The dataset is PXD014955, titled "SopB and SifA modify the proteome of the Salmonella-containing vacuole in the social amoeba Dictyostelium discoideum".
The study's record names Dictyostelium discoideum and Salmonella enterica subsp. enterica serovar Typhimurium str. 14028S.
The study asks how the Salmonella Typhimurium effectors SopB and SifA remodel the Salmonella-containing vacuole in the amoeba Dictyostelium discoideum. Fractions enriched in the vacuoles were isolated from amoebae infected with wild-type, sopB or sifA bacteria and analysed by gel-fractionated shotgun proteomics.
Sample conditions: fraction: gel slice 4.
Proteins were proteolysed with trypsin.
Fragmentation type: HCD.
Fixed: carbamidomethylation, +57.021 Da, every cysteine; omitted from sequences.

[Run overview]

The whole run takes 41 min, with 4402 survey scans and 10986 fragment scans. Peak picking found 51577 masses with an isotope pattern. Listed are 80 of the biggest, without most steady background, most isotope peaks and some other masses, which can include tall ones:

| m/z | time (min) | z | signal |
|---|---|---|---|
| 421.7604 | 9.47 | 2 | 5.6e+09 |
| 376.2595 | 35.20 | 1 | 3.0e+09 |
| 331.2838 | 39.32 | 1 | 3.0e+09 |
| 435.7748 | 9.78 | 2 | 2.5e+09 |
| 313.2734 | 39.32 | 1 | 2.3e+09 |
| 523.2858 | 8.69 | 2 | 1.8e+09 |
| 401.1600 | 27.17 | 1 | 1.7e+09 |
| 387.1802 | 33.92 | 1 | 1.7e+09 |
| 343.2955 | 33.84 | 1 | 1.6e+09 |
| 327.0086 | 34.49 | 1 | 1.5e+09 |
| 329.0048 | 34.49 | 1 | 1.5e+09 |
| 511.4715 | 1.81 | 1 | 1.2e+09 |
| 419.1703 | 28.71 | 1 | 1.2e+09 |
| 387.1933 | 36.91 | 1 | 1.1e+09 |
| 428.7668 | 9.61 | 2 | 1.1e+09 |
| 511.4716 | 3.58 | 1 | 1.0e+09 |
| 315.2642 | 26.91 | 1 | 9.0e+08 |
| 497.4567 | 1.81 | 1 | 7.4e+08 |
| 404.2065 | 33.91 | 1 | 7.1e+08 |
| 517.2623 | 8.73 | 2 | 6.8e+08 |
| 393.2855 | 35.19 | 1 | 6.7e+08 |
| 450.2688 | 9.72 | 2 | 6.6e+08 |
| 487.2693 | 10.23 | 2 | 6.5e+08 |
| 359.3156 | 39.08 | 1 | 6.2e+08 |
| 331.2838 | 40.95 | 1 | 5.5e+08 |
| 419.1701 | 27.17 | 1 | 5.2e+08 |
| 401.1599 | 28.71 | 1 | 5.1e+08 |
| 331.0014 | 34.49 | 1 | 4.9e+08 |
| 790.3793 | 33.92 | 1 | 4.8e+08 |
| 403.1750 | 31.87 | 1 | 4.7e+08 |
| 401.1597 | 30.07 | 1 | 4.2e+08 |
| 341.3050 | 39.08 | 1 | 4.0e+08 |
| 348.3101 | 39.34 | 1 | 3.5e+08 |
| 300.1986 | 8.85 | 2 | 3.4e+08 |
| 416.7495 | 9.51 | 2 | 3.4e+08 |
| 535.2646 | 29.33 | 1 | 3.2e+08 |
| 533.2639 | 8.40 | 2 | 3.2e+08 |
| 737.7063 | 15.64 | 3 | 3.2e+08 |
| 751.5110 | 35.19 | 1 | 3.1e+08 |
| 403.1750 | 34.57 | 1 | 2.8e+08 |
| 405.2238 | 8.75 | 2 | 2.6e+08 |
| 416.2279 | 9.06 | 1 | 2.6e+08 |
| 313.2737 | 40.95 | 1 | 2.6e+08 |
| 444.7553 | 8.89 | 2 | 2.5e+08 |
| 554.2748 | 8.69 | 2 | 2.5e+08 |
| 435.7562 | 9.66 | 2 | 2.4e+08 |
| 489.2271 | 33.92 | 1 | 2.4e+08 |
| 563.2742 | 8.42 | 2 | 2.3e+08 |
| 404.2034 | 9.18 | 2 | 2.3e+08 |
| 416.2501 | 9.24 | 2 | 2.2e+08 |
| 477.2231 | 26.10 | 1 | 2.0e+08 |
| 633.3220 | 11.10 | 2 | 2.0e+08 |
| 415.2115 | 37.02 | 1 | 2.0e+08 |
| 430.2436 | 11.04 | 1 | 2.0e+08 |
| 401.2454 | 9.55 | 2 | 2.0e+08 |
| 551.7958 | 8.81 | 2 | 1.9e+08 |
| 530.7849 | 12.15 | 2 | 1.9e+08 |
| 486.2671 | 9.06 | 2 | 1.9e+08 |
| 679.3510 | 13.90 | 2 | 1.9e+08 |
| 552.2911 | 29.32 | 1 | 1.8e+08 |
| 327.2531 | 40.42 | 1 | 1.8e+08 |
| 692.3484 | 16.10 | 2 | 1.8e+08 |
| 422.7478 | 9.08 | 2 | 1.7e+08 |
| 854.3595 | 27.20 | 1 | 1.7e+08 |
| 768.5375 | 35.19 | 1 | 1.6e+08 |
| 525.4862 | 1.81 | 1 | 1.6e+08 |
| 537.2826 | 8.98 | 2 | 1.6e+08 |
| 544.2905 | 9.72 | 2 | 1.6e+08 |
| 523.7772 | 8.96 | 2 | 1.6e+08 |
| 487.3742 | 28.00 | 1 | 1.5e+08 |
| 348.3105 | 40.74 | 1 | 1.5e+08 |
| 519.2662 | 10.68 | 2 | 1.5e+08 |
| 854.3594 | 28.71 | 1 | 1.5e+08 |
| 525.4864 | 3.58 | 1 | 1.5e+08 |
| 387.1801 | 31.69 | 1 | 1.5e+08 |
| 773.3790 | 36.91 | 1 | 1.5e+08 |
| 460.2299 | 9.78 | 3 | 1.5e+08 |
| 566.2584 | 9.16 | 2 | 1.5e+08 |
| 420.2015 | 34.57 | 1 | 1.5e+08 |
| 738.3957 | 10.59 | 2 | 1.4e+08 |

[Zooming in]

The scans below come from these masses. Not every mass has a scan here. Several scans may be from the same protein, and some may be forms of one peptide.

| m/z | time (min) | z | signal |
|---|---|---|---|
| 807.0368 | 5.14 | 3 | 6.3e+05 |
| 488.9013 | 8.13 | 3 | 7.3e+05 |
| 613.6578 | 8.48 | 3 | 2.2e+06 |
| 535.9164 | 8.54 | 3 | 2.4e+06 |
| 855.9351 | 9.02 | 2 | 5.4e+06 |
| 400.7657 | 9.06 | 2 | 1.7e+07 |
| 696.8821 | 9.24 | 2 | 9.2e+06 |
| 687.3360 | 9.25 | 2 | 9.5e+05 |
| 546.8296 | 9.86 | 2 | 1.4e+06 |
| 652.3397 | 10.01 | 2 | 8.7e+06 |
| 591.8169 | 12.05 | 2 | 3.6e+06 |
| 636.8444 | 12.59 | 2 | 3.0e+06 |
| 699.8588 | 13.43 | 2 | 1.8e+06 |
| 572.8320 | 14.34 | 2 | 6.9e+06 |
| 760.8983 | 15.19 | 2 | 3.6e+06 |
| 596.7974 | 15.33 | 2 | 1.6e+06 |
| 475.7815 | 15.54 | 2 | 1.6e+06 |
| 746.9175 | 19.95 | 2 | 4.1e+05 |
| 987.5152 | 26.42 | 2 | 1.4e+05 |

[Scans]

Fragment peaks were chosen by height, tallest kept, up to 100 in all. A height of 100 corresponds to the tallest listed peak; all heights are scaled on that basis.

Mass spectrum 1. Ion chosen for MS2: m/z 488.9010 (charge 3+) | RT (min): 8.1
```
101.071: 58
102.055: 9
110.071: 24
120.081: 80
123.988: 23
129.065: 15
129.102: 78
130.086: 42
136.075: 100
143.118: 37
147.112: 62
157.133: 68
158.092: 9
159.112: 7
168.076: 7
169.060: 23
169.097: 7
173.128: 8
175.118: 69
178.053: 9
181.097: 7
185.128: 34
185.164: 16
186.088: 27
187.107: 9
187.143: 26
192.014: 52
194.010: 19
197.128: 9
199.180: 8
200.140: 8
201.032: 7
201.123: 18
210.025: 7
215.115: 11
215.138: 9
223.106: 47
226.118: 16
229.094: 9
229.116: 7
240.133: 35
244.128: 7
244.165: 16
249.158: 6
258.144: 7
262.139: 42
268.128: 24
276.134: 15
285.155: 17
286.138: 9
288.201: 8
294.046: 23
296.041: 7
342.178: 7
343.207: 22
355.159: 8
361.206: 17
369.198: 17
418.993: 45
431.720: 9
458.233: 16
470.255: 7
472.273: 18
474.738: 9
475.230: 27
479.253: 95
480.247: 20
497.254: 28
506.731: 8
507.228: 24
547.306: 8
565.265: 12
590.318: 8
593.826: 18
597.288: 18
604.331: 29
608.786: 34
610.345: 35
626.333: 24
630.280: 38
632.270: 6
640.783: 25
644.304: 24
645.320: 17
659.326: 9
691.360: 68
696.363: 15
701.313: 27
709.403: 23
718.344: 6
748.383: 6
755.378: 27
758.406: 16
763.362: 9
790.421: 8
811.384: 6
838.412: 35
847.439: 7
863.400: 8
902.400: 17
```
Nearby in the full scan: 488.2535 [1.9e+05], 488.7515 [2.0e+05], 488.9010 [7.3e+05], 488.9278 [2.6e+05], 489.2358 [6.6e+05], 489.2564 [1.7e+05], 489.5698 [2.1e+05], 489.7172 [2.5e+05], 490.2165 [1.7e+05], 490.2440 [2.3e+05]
What it could be:
  LASYQM[Oxidation]EHNSLR (confidence 0.99)
From: Sec1-like family protein (vps33, Q54F53)
Peak identities: y(1) (175.118), y(2) (288.201), y(5) (626.333), y(6) (755.378), y(7) (902.400), y(10)++ (640.783), b(2) (185.128), y(1)-NH3 (158.092), y(7)-CH4SO (838.412), y(8)-H2O++ (506.731), y(8)-NH3++ (507.228), y(10)-CH4SO++ (608.786), y(10)-NH3++ (632.270), a(2) (157.133), a(3) (244.165), Imm-Q (101.071), Imm-E (102.055), Imm-H (110.071), Imm-Y (136.075)

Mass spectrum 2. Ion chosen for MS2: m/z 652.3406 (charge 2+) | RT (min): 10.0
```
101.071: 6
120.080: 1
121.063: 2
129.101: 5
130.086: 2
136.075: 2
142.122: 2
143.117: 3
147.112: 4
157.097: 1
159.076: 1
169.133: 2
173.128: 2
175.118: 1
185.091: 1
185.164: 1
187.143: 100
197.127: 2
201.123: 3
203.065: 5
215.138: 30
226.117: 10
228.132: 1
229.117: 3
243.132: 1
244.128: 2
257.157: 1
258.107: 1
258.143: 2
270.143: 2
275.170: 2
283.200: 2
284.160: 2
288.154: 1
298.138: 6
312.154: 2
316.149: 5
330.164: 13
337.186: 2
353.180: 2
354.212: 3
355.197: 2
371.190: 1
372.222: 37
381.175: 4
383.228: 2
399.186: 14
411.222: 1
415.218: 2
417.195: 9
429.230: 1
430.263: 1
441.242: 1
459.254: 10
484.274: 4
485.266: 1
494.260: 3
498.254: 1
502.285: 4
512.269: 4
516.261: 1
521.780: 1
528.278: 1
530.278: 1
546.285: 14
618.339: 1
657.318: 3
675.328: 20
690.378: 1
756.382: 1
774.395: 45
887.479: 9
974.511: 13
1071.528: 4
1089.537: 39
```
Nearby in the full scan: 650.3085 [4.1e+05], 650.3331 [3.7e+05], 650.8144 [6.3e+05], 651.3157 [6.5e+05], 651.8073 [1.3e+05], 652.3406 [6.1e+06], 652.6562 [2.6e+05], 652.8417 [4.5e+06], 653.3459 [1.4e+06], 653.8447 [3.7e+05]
What it could be:
  TLDSIVESSPQK (confidence 0.99)
From: Pumilio RNA-binding region-containing protein (DDB_G0288551, Q54IS5)
Peak identities: y(1) (147.112), y(2) (275.170), y(3) (372.222), y(4) (459.254), y(5) (546.285), y(6) (675.328), y(7) (774.395), y(8) (887.479), y(9) (974.511), y(10) (1089.537), b(2) (215.138), b(3) (330.164), b(4) (417.195), b(5) (530.278), y(1)-H2O (129.101), y(1)-NH3 (130.086), y(2)-NH3 (258.143), y(3)-H2O (354.212), y(3)-NH3 (355.197), y(4)-H2O (441.242), y(5)-H2O (528.278), y(6)-H2O (657.318), y(7)-H2O (756.382), y(10)-H2O (1071.528), b(2)-H2O (197.127), b(3)-H2O (312.154), b(4)-H2O (399.186), b(5)-H2O (512.269), a(2) (187.143), a(5) (502.285), int SP-CO (157.097), int SI-CO (173.128), int SP (185.091), int SI (201.123), int DS (203.065), int PQ (226.117), int LD (229.117), int LDS-H2O (298.138), int LDS (316.149), int DSIV (415.218), int LDSI (429.230), Imm-Q (101.071)

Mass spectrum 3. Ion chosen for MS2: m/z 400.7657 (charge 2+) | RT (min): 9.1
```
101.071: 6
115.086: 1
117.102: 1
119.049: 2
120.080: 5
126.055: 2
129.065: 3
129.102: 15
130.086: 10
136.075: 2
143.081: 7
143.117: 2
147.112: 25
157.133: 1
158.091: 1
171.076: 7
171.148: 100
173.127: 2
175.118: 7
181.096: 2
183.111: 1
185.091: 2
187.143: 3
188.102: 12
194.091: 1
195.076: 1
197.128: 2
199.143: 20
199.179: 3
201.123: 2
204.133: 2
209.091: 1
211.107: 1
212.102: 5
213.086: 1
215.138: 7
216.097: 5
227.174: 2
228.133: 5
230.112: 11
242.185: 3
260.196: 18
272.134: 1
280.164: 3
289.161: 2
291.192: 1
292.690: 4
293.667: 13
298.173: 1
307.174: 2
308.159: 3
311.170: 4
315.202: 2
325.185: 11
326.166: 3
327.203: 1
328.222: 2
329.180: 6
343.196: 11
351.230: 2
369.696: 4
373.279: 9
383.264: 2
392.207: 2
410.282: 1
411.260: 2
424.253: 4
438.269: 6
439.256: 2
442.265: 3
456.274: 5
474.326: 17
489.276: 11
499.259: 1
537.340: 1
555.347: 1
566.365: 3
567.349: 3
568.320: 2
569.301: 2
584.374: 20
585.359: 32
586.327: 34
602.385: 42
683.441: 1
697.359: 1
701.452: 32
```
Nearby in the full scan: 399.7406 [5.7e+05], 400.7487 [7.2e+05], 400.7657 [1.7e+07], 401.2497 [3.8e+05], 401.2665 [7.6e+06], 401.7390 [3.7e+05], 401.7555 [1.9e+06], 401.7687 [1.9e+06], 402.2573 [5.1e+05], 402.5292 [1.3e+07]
What it could be:
  VVQTLLK (confidence 0.99)
From: Pumilio RNA-binding region-containing protein (DDB_G0288551, Q54IS5)
Peak identities: y(1) (147.112), y(2) (260.196), y(3) (373.279), y(4) (474.326), y(5) (602.385), y(6) (701.452), y(6)++ (351.230), b(2) (199.143), b(3) (327.203), y(1)-H2O (129.102), y(1)-NH3 (130.086), y(2)-H2O (242.185), y(5)-H2O (584.374), y(5)-NH3 (585.359), y(5)-H2O++ (292.690), y(6)-H2O (683.441), a(2) (171.148), int TL-CO (187.143), int TL-H2O (197.128), int LL-CO (199.179), int QT-H2O (212.102), int TL (215.138), int LL (227.174), int VQ (228.133), int QT (230.112), int VQT-H2O (311.170), int QTL-H2O (325.185), int TLL (328.222), int VQT (329.180), int QTL (343.196), int VQTL (442.265), Imm-Q (101.071)

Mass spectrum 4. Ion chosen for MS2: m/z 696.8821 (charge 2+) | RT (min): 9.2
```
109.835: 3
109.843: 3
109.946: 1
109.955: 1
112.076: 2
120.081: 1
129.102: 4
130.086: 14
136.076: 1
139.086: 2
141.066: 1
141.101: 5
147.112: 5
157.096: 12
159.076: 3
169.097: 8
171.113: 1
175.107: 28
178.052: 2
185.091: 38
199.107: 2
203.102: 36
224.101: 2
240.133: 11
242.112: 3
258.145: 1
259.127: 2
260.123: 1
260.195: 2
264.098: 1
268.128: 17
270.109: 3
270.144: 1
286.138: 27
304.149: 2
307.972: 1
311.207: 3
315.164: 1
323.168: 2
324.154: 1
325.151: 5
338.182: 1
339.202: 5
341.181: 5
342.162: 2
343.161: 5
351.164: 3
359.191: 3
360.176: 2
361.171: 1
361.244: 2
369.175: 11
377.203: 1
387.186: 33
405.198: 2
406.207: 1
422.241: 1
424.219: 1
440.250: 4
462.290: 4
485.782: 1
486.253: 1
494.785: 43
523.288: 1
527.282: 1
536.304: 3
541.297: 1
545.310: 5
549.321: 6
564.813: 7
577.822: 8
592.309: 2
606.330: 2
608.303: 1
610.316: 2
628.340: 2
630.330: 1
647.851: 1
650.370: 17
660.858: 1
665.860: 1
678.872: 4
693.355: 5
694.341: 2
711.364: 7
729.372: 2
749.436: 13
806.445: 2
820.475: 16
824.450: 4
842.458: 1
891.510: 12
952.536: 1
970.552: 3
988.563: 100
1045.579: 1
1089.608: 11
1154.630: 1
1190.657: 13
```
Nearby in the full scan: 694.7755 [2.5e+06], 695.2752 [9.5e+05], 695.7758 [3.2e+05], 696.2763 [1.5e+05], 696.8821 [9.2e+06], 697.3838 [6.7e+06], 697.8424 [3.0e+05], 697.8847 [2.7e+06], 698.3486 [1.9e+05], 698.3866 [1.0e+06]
What it could be:
  TTTTPAAVTSTTIK (confidence 0.99)
From: Pumilio RNA-binding region-containing protein (DDB_G0288551, Q54IS5)
Peak identities: y(1) (147.112), y(2) (260.195), y(3) (361.244), y(4) (462.290), y(5) (549.321), y(6) (650.370), y(7) (749.436), y(8) (820.475), y(9) (891.510), y(10) (988.563), y(10)++ (494.785), y(11) (1089.608), y(11)++ (545.310), y(12) (1190.657), b(2) (203.102), b(3) (304.149), b(4) (405.198), y(1)-H2O (129.102), y(1)-NH3 (130.086), y(10)-H2O (970.552), y(10)-H2O++ (485.782), y(11)-H2O++ (536.304), b(2)-H2O (185.091), b(3)-H2O (286.138), b(4)-H2O (387.186), a(2) (175.107), a(4) (377.203), int PA-CO (141.101), int PA (169.097), int AV (171.113), int TP (199.107), int PAA (240.133), int TPA (270.144), int PAAV (339.202), int TPAA (341.181), int AVTS (359.191), int PAAVT (440.250), int PAAVTS (527.282)

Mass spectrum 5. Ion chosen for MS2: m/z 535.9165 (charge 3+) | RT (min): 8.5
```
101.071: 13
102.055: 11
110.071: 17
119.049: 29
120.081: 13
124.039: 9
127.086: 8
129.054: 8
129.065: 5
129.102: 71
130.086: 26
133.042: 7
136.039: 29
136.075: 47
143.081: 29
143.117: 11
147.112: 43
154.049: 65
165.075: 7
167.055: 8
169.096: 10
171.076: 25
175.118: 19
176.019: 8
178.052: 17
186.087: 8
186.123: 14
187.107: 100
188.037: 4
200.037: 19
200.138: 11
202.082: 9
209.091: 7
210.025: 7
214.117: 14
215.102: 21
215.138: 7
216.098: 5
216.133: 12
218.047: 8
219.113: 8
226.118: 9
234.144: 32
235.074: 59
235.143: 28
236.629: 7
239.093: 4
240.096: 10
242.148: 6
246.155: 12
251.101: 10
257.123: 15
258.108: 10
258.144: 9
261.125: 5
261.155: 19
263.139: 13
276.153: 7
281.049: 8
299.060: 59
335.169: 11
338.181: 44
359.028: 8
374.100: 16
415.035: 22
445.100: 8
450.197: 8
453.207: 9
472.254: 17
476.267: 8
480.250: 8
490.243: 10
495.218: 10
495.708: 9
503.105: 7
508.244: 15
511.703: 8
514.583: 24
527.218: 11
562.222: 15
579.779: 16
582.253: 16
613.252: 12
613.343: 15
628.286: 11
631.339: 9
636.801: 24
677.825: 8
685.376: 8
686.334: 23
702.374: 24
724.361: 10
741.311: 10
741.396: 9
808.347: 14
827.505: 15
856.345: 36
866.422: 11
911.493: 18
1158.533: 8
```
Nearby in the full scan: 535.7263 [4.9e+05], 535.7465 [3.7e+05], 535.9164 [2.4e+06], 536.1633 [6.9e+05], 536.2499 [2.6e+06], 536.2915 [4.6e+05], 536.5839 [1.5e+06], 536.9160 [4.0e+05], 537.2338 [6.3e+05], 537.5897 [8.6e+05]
What it could be:
  SM[Oxidation]VNSCGIQHEISK (confidence 0.99)
From: Pumilio RNA-binding region-containing protein (DDB_G0288551, Q54IS5)
Peak identities: y(1) (147.112), y(2) (234.144), y(4) (476.267), y(8) (911.493), y(10)++ (579.779), y(11)++ (636.801), y(12)++ (686.334), b(2) (235.074), y(1)-H2O (129.102), y(1)-NH3 (130.086), y(2)-H2O (216.133), y(6)-NH3 (724.361), y(11)-NH3++ (628.286), y(12)-NH3++ (677.825), b(2)-CH4SO (171.076), precursor-CH4SO+++ (514.583), Imm-Q (101.071), Imm-E (102.055), Imm-H (110.071), Imm-C(cam) (133.042)

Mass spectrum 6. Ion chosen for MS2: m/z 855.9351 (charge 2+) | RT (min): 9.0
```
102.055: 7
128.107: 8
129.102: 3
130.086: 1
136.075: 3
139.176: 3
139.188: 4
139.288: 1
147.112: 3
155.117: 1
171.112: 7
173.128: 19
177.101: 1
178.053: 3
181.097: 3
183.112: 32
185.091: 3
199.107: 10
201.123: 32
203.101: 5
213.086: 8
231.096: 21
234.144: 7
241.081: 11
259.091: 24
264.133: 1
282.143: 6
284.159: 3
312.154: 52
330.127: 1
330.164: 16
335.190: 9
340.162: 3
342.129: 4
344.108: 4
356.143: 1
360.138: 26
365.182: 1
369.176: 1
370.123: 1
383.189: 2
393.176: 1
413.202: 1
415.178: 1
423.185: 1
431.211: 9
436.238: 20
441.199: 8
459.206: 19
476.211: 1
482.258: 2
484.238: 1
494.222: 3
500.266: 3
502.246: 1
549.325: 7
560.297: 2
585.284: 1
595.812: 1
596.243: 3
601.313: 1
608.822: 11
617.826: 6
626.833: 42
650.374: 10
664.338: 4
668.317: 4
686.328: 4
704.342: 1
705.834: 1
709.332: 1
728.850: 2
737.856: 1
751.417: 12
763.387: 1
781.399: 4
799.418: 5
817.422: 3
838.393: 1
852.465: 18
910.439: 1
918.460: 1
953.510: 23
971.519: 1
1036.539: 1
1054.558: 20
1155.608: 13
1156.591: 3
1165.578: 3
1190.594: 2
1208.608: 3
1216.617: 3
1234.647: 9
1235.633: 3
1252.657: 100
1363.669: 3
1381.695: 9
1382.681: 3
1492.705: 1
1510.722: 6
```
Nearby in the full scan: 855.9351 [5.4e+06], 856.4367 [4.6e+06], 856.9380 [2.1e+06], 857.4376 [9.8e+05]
What it could be:
  VTEEPTTTTTTITTSK (confidence 0.99)
From: Pumilio RNA-binding region-containing protein (DDB_G0288551, Q54IS5)
Peak identities: y(1) (147.112), y(2) (234.144), y(3) (335.190), y(4) (436.238), y(5) (549.325), y(6) (650.374), y(7) (751.417), y(8) (852.465), y(9) (953.510), y(10) (1054.558), y(11) (1155.608), y(12) (1252.657), y(12)++ (626.833), y(13) (1381.695), b(2) (201.123), b(3) (330.164), b(4) (459.206), y(1)-H2O (129.102), y(1)-NH3 (130.086), y(10)-H2O (1036.539), y(12)-H2O (1234.647), y(12)-NH3 (1235.633), y(12)-H2O++ (617.826), b(2)-H2O (183.112), b(3)-H2O (312.154), b(4)-H2O (441.199), a(2) (173.128), a(4) (431.211), int PT-CO (171.112), int PT-H2O (181.097), int TT-H2O (185.091), int PT (199.107), int TT (203.101), int TE-H2O (213.086), int TE (231.096), int EE-H2O (241.081), int EE (259.091), int TEE-H2O (342.129), int EEP (356.143), int TEE (360.138), int PTTTT (502.246), Imm-E (102.055)

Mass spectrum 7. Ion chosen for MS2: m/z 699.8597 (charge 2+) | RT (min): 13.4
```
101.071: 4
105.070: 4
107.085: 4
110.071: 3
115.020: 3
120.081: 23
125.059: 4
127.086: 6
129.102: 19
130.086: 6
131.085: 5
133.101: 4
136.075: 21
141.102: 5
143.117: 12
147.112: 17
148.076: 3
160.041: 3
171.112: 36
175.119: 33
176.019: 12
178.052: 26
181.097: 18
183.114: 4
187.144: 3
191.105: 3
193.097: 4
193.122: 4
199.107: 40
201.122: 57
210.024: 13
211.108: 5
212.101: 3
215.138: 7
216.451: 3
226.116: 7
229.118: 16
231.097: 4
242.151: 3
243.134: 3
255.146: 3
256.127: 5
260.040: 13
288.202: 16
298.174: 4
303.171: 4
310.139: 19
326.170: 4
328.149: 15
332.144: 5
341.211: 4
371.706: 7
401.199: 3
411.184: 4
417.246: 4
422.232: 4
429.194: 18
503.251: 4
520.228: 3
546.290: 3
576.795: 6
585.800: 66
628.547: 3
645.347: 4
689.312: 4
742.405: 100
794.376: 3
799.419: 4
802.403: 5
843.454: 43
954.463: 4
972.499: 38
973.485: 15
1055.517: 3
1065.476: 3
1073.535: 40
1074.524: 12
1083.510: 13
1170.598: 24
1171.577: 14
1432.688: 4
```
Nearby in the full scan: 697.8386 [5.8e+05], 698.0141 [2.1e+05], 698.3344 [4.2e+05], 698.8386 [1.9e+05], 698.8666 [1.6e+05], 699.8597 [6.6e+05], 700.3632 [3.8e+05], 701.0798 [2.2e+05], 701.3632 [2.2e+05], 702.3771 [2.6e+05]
What it could be:
  DIPTETPVEEIR (confidence 0.99)
From: HTH La-type RNA-binding domain-containing protein (DDB_G0289333, Q54HN9)
Peak identities: y(1) (175.119), y(2) (288.202), y(3) (417.246), y(4) (546.290), y(5) (645.347), y(6) (742.405), y(6)++ (371.706), y(7) (843.454), y(7)++ (422.232), y(8) (972.499), y(9) (1073.535), y(10) (1170.598), y(10)++ (585.800), b(2) (229.118), b(3) (326.170), y(9)-H2O (1055.517), y(10)-H2O++ (576.795), b(2)-H2O (211.108), a(2) (201.122), a(3) (298.174), int PT-CO (171.112), int PT-H2O (181.097), int PT (199.107), int EI-CO (215.138), int TE (231.097), int EI (243.134), int PTE-H2O (310.139), int PTE (328.149), int TET (332.144), int PTET (429.194)

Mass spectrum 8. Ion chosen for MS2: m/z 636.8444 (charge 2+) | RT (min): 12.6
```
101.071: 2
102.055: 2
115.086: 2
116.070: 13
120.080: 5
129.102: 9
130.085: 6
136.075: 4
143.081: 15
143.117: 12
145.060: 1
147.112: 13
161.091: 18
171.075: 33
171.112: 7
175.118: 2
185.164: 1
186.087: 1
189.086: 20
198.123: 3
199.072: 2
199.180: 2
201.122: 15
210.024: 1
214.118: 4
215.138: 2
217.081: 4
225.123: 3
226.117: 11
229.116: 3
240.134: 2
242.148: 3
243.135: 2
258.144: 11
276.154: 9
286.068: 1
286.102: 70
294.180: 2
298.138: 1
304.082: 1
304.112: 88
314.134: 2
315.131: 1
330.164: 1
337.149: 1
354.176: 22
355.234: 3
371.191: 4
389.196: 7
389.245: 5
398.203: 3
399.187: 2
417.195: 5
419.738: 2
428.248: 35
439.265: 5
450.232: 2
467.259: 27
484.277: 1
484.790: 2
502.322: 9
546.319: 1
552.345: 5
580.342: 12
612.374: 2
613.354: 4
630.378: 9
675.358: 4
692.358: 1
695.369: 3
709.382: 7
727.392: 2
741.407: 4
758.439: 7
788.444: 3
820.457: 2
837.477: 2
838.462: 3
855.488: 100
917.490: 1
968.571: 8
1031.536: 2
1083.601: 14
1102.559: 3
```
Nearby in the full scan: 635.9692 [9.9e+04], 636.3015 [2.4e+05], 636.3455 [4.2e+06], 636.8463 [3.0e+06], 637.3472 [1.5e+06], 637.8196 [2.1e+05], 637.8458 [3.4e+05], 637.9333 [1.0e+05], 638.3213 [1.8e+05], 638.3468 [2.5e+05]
What it could be:
  STDLPQQLIEK at M+1 (confidence 0.99)
From: Pumilio RNA-binding region-containing protein (DDB_G0288551, Q54IS5)
Peak identities: y(1) (147.112), y(2) (276.154), y(4) (502.322), y(5) (630.378), y(6) (758.439), y(7) (855.488), y(7)++ (428.248), y(8) (968.571), y(8)++ (484.790), y(9) (1083.601), b(2) (189.086), b(3) (304.112), b(4) (417.195), y(1)-H2O (129.102), y(1)-NH3 (130.085), y(2)-H2O (258.144), y(5)-H2O (612.374), y(5)-NH3 (613.354), y(6)-NH3 (741.407), y(7)-H2O (837.477), y(7)-NH3 (838.462), y(7)-NH3++ (419.738), b(2)-H2O (171.075), b(3)-H2O (286.102), b(4)-H2O (399.187), a(2) (161.091), int PQ-CO (198.123), int TD-H2O (199.072), int DL-CO (201.122), int TD (217.081), int PQ (226.117), int DL (229.116), int QL (242.148), int TDL (330.164), int PQQ (354.176), int QLI (355.234), int LPQQ (467.259), int QLIE (484.277), int PQQLI (580.342), int PQQLIE (709.382), Imm-Q (101.071), Imm-E (102.055)

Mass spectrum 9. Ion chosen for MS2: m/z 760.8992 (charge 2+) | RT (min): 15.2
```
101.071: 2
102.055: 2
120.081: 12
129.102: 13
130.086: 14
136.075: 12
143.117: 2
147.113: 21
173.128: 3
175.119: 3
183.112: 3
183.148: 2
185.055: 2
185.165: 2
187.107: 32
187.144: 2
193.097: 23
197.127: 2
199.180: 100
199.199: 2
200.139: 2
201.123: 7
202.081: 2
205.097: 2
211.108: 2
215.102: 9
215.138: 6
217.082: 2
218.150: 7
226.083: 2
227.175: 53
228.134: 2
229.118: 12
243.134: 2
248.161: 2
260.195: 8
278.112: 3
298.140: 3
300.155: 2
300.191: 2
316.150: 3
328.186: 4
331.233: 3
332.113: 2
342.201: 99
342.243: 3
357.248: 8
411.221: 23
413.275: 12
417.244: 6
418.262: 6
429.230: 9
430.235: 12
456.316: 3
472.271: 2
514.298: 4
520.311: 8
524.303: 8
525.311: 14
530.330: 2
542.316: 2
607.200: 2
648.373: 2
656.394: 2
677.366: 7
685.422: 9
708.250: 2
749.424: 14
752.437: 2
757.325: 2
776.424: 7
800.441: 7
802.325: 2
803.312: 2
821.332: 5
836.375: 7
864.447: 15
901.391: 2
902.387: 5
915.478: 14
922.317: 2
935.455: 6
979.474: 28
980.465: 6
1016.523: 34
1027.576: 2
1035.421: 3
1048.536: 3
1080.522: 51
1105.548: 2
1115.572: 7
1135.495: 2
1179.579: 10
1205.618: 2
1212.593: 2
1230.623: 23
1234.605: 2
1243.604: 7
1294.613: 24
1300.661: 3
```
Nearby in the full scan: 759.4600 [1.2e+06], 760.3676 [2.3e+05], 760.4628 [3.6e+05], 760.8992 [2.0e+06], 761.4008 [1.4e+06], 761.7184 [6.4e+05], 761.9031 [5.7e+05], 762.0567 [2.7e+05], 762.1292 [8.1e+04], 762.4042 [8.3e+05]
What it could be:
  LLDVTDDTQM[Oxidation]IIK (confidence 0.99)
From: Pumilio RNA-binding region-containing protein (DDB_G0288551, Q54IS5)
Peak identities: y(1) (147.113), y(2) (260.195), y(4) (520.311), y(5) (648.373), y(6) (749.424), y(7) (864.447), y(8) (979.474), y(9) (1080.522), y(10) (1179.579), y(11) (1294.613), b(2) (227.175), b(3) (342.201), b(5) (542.316), y(1)-H2O (129.102), y(1)-NH3 (130.086), y(4)-CH4SO (456.316), y(6)-CH4SO (685.422), y(8)-CH4SO (915.478), y(9)-CH4SO (1016.523), y(11)-CH4SO (1230.623), b(5)-H2O (524.303), a(2) (199.180), int VT-CO (173.128), int VT-H2O (183.112), int DV-CO (187.107), int VT (201.123), int DV (215.102), int TD (217.082), int LD (229.118), int DVT-H2O (298.140), int DVT (316.150), int LDV (328.186), int LDVT (429.230), Imm-Q (101.071)

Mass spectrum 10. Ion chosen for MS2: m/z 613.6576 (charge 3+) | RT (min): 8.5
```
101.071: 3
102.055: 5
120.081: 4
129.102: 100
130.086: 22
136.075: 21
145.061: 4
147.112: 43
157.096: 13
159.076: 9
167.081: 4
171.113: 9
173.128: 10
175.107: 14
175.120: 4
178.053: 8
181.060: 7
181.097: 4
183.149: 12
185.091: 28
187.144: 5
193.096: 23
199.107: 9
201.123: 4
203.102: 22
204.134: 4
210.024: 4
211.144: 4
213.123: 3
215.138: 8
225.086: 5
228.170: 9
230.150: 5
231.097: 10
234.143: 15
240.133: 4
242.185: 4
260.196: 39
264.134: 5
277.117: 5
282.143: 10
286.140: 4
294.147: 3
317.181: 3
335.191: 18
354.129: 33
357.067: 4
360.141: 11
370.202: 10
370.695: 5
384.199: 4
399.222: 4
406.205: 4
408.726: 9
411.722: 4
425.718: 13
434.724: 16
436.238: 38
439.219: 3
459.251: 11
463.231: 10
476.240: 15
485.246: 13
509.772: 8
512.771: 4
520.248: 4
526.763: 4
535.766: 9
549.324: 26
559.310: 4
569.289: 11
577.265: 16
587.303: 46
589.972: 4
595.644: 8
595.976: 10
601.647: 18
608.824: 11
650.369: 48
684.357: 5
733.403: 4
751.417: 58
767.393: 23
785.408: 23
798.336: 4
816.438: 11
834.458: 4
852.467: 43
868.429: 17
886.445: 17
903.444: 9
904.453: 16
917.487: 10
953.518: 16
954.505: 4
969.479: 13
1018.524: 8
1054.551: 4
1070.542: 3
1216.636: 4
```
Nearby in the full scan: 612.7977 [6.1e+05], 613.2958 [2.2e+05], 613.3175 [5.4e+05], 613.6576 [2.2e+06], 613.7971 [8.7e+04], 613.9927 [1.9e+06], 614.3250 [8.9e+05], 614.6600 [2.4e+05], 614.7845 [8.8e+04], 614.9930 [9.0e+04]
Relative to scan 6, the neutral mass is about 128.10 Da heavier. The peaks in common include that scan's y(3), y(4), y(5), y(6), y(7), y(8), y(9) and y(10). Shifted by that mass: that scan's b(4) to 587.303 (b(5) here).
What it could be:
  KVTEEPTTTTTTITTSK (confidence 0.99)
From: Pumilio RNA-binding region-containing protein (DDB_G0288551, Q54IS5)
Peak identities: y(1) (147.112), y(2) (234.143), y(3) (335.191), y(4) (436.238), y(5) (549.324), y(6) (650.369), y(7) (751.417), y(8) (852.467), y(9) (953.518), y(10) (1054.551), b(2) (228.170), b(5) (587.303), b(6) (684.357), b(7) (785.408), b(8) (886.445), y(1)-H2O (129.102), y(1)-NH3 (130.086), y(3)-H2O (317.181), y(7)-H2O (733.403), y(8)-H2O (834.458), b(2)-NH3 (211.144), b(5)-H2O (569.289), b(7)-H2O (767.393), b(7)-H2O++ (384.199), b(8)-H2O (868.429), b(8)-H2O++ (434.724), b(9)-H2O (969.479), b(9)-H2O++ (485.246), b(10)-H2O (1070.542), b(10)-H2O++ (535.766), a(5) (559.310), int PT-CO (171.113), int VT-CO (173.128), int TT-CO (175.107), int PT-H2O (181.097), int TT-H2O (185.091), int TI-CO (187.144), int PT (199.107), int VT (201.123), int TT (203.102), int TI (215.138), int TE (231.097), int TEE (360.141), Imm-E (102.055)

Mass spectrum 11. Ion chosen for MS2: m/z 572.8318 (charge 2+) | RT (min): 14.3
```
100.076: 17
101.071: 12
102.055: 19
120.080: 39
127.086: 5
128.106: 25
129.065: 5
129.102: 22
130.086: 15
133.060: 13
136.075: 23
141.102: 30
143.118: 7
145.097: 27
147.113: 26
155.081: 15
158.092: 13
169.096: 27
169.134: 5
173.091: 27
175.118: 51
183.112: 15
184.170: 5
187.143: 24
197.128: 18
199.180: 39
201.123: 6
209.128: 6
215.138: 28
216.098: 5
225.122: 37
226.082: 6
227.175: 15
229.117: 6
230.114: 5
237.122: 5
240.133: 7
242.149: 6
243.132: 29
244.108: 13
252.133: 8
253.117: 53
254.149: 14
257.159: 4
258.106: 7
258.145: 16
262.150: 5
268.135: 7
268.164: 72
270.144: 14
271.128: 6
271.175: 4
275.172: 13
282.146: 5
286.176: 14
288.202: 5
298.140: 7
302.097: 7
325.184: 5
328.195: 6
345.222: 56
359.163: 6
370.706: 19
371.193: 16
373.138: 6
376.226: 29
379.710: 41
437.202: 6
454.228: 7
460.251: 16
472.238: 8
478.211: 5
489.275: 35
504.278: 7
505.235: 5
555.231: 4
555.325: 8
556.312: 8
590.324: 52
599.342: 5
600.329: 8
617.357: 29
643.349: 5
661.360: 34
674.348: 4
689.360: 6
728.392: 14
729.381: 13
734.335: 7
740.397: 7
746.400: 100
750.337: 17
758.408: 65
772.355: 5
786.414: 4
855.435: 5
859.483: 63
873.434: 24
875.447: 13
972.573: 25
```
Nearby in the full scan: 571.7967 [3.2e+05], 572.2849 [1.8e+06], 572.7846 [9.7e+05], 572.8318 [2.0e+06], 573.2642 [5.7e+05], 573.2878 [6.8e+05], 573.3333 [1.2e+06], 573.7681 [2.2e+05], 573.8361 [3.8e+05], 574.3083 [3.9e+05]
What it could be:
  ATLIEQLTQK (confidence 0.98)
From: Pumilio RNA-binding region-containing protein (DDB_G0288551, Q54IS5)
Peak identities: y(1) (147.113), y(2) (275.172), y(3) (376.226), y(5) (617.357), y(6) (746.400), y(7) (859.483), y(8) (972.573), b(2) (173.091), b(3) (286.176), y(1)-H2O (129.102), y(1)-NH3 (130.086), y(2)-H2O (257.159), y(2)-NH3 (258.145), y(5)-H2O (599.342), y(5)-NH3 (600.329), y(6)-H2O (728.392), y(6)-NH3 (729.381), b(2)-H2O (155.081), b(3)-H2O (268.164), a(2) (145.097), int IEQ (371.193), int EQLT (472.238), Imm-Q (101.071), Imm-E (102.055)

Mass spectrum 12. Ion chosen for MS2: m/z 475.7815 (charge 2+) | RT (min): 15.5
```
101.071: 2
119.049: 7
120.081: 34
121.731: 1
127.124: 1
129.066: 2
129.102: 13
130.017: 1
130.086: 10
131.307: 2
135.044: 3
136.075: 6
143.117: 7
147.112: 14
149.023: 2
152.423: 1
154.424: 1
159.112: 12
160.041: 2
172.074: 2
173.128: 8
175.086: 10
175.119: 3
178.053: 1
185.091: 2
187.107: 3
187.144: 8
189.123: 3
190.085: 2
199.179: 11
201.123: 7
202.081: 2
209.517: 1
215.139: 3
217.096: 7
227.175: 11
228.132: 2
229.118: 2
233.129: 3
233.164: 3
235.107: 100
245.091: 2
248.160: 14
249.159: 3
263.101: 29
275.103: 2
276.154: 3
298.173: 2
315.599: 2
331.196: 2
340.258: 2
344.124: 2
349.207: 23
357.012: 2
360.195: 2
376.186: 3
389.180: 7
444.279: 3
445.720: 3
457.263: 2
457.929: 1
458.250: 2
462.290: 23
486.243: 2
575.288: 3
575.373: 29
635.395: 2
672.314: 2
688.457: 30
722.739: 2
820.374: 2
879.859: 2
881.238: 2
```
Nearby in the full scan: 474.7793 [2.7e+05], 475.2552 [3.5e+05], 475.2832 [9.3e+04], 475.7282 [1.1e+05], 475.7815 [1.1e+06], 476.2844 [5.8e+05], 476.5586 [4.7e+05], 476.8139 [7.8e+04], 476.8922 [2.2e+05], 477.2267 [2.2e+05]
What it could be:
  DFIILTTK (confidence 0.99)
From: Sec1-like family protein (vps33, Q54F53)
Peak identities: y(1) (147.112), y(2) (248.160), y(3) (349.207), y(4) (462.290), y(5) (575.373), y(6) (688.457), b(2) (263.101), b(3) (376.186), y(1)-H2O (129.102), y(1)-NH3 (130.086), y(3)-H2O (331.196), y(4)-H2O (444.279), b(2)-H2O (245.091), a(2) (235.107), int LT-CO (187.144), int II-CO (199.179), int LT (215.139), int II (227.175), int IIL (340.258), Imm-F (120.081)

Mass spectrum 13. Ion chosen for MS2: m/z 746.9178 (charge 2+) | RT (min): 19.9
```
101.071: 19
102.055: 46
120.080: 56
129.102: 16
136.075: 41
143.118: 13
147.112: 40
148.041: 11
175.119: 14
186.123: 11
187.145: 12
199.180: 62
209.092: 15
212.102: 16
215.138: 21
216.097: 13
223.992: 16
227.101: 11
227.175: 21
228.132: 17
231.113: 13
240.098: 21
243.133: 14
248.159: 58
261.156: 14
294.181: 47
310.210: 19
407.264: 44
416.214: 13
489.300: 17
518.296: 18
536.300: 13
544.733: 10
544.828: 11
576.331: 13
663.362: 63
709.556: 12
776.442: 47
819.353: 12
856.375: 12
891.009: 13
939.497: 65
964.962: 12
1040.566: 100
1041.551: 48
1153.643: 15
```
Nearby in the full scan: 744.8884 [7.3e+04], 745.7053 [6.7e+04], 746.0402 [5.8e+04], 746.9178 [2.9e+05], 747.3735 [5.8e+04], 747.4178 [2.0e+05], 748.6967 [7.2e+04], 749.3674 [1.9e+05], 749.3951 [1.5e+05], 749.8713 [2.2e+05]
What it could be:
  EPIITYLSSQLTK (confidence 0.99)
From: Pumilio RNA-binding region-containing protein (DDB_G0288551, Q54IS5)
Peak identities: y(1) (147.112), y(2) (248.159), y(4) (489.300), y(5) (576.331), y(6) (663.362), y(7) (776.442), y(9) (1040.566), y(10) (1153.643), b(2) (227.101), y(1)-H2O (129.102), b(2)-H2O (209.092), b(5)-H2O (536.300), a(1) (102.055), int IT-CO (187.145), int II-CO (199.180), int IT (215.138), int SQ (216.097), int II (227.175), int LSSQ (416.214), Imm-Q (101.071), Imm-Y (136.075)

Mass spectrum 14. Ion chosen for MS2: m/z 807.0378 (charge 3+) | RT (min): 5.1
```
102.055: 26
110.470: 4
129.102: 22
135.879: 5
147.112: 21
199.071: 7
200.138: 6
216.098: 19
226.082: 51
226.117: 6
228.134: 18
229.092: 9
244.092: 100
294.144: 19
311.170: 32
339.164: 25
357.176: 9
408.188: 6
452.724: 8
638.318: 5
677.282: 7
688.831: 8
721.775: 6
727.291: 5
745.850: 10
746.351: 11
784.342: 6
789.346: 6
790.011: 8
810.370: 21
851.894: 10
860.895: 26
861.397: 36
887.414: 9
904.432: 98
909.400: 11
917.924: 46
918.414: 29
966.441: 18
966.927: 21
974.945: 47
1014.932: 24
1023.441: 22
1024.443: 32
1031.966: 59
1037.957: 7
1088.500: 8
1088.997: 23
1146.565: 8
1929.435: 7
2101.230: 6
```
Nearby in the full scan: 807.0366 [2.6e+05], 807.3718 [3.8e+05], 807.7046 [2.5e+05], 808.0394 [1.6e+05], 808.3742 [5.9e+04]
What it could be:
  ENINNNTENTENKPTNTNTEK (confidence 0.99)
From: HTH La-type RNA-binding domain-containing protein (DDB_G0289333, Q54HN9)
Peak identities: y(1) (147.112), y(8) (904.432), y(8)++ (452.724), y(10) (1146.565), y(11)++ (638.318), y(12)++ (688.831), y(13)++ (745.850), y(14)++ (810.370), y(15)++ (860.895), y(16)++ (917.924), y(17)++ (974.945), y(18)++ (1031.966), y(19)++ (1088.500), b(2) (244.092), b(3) (357.176), y(1)-H2O (129.102), y(8)-NH3 (887.414), y(15)-H2O++ (851.894), y(16)-NH3++ (909.400), y(17)-NH3++ (966.441), y(18)-NH3++ (1023.441), b(2)-H2O (226.082), b(3)-H2O (339.164), a(1) (102.055), a(2) (216.098), int NI-CO (200.138), int NI (228.134), int NN (229.092), y(13)++ 13C (746.351), y(15)++ 13C (861.397)

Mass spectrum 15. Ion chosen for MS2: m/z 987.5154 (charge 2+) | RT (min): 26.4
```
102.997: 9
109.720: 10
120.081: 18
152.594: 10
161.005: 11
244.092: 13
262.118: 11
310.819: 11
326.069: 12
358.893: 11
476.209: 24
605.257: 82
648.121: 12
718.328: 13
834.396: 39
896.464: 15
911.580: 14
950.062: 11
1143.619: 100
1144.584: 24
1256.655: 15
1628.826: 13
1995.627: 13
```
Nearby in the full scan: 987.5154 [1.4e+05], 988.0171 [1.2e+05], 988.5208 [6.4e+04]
What it could be:
  [Formyl]-SVFNELIPVLPECSITK (confidence 0.35)
From: Pumilio RNA-binding region-containing protein (DDB_G0288551, Q54IS5), if the peptide is right
Peak identities: y(7) (834.396), y(10) (1143.619), b(4) (476.209), b(5) (605.257), b(6) (718.328), int NE (244.092), int FN (262.118), Imm-F (120.081)

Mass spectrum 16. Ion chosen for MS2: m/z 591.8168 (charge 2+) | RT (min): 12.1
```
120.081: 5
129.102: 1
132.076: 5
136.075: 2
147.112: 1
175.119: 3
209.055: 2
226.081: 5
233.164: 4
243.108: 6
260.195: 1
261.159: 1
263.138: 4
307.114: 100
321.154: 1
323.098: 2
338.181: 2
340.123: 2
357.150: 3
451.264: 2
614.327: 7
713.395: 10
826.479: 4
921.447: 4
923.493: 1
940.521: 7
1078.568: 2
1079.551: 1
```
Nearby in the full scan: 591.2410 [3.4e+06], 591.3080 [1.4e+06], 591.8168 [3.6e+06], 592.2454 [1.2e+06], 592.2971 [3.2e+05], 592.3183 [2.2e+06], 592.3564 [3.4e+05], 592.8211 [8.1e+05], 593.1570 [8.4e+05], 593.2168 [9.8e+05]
What it could be:
  NQNIVYIYR (confidence 0.99)
From: Pumilio RNA-binding region-containing protein (DDB_G0288551, Q54IS5)
Peak identities: y(1) (175.119), y(2) (338.181), y(3) (451.264), y(4) (614.327), y(5) (713.395), y(6) (826.479), y(7) (940.521), b(2) (243.108), b(3) (357.150), y(2)-NH3 (321.154), y(7)-NH3 (923.493), b(2)-NH3 (226.081), b(3)-NH3 (340.123), Imm-Y (136.075)

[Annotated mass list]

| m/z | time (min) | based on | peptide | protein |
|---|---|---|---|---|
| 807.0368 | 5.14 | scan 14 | ENINNNTENTENKPTNTNTEK | HTH La-type RNA-binding domain-containing protein (Q54HN9) |
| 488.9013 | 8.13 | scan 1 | LASYQM[Oxidation]EHNSLR | vps33 |
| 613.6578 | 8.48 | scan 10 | KVTEEPTTTTTTITTSK | Pumilio RNA-binding region-containing protein (Q54IS5) |
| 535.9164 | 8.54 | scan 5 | SM[Oxidation]VNSCGIQHEISK | Pumilio RNA-binding region-containing protein (Q54IS5) |
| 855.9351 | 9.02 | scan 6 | VTEEPTTTTTTITTSK | Pumilio RNA-binding region-containing protein (Q54IS5) |
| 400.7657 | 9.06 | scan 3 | VVQTLLK | Pumilio RNA-binding region-containing protein (Q54IS5) |
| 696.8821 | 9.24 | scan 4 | TTTTPAAVTSTTIK | Pumilio RNA-binding region-containing protein (Q54IS5) |
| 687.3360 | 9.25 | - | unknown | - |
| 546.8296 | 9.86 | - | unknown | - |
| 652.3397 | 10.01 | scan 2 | TLDSIVESSPQK | Pumilio RNA-binding region-containing protein (Q54IS5) |
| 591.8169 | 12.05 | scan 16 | NQNIVYIYR | Pumilio RNA-binding region-containing protein (Q54IS5) |
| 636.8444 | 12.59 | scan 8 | STDLPQQLIEK at M+1 | Pumilio RNA-binding region-containing protein (Q54IS5) |
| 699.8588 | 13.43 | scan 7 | DIPTETPVEEIR | HTH La-type RNA-binding domain-containing protein (Q54HN9) |
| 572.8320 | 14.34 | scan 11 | ATLIEQLTQK | Pumilio RNA-binding region-containing protein (Q54IS5) |
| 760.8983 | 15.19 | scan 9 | LLDVTDDTQM[Oxidation]IIK | Pumilio RNA-binding region-containing protein (Q54IS5) |
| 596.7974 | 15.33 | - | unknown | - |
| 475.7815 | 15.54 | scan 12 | DFIILTTK | vps33 |
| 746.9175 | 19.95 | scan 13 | EPIITYLSSQLTK | Pumilio RNA-binding region-containing protein (Q54IS5) |
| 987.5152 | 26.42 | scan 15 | [Formyl]-SVFNELIPVLPECSITK (only a guess) | Pumilio RNA-binding region-containing protein (Q54IS5), if the peptide is right |

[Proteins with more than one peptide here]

- Scans 1 and 12: 2 peptides of Sec1-like family protein (vps33, Q54F53). These scans cover residues 389-400 and 621-628 of its 644 residues.
- Scans 2, 3, 4, 5, 6, 8, 9, 10, 11, 13 and 16: 11 peptides of Pumilio RNA-binding region-containing protein (DDB_G0288551, Q54IS5). These scans cover residues 131-140, 157-163, 265-276, 278-290, 384-396, 442-455, 540-550, 560-568, 639-655 and 660-673 of its 679 residues. Scan 15 may belong here too.
- Scans 7 and 14: 2 peptides of HTH La-type RNA-binding domain-containing protein (DDB_G0289333, Q54HN9). These scans cover residues 110-121 and 324-344 of its 621 residues.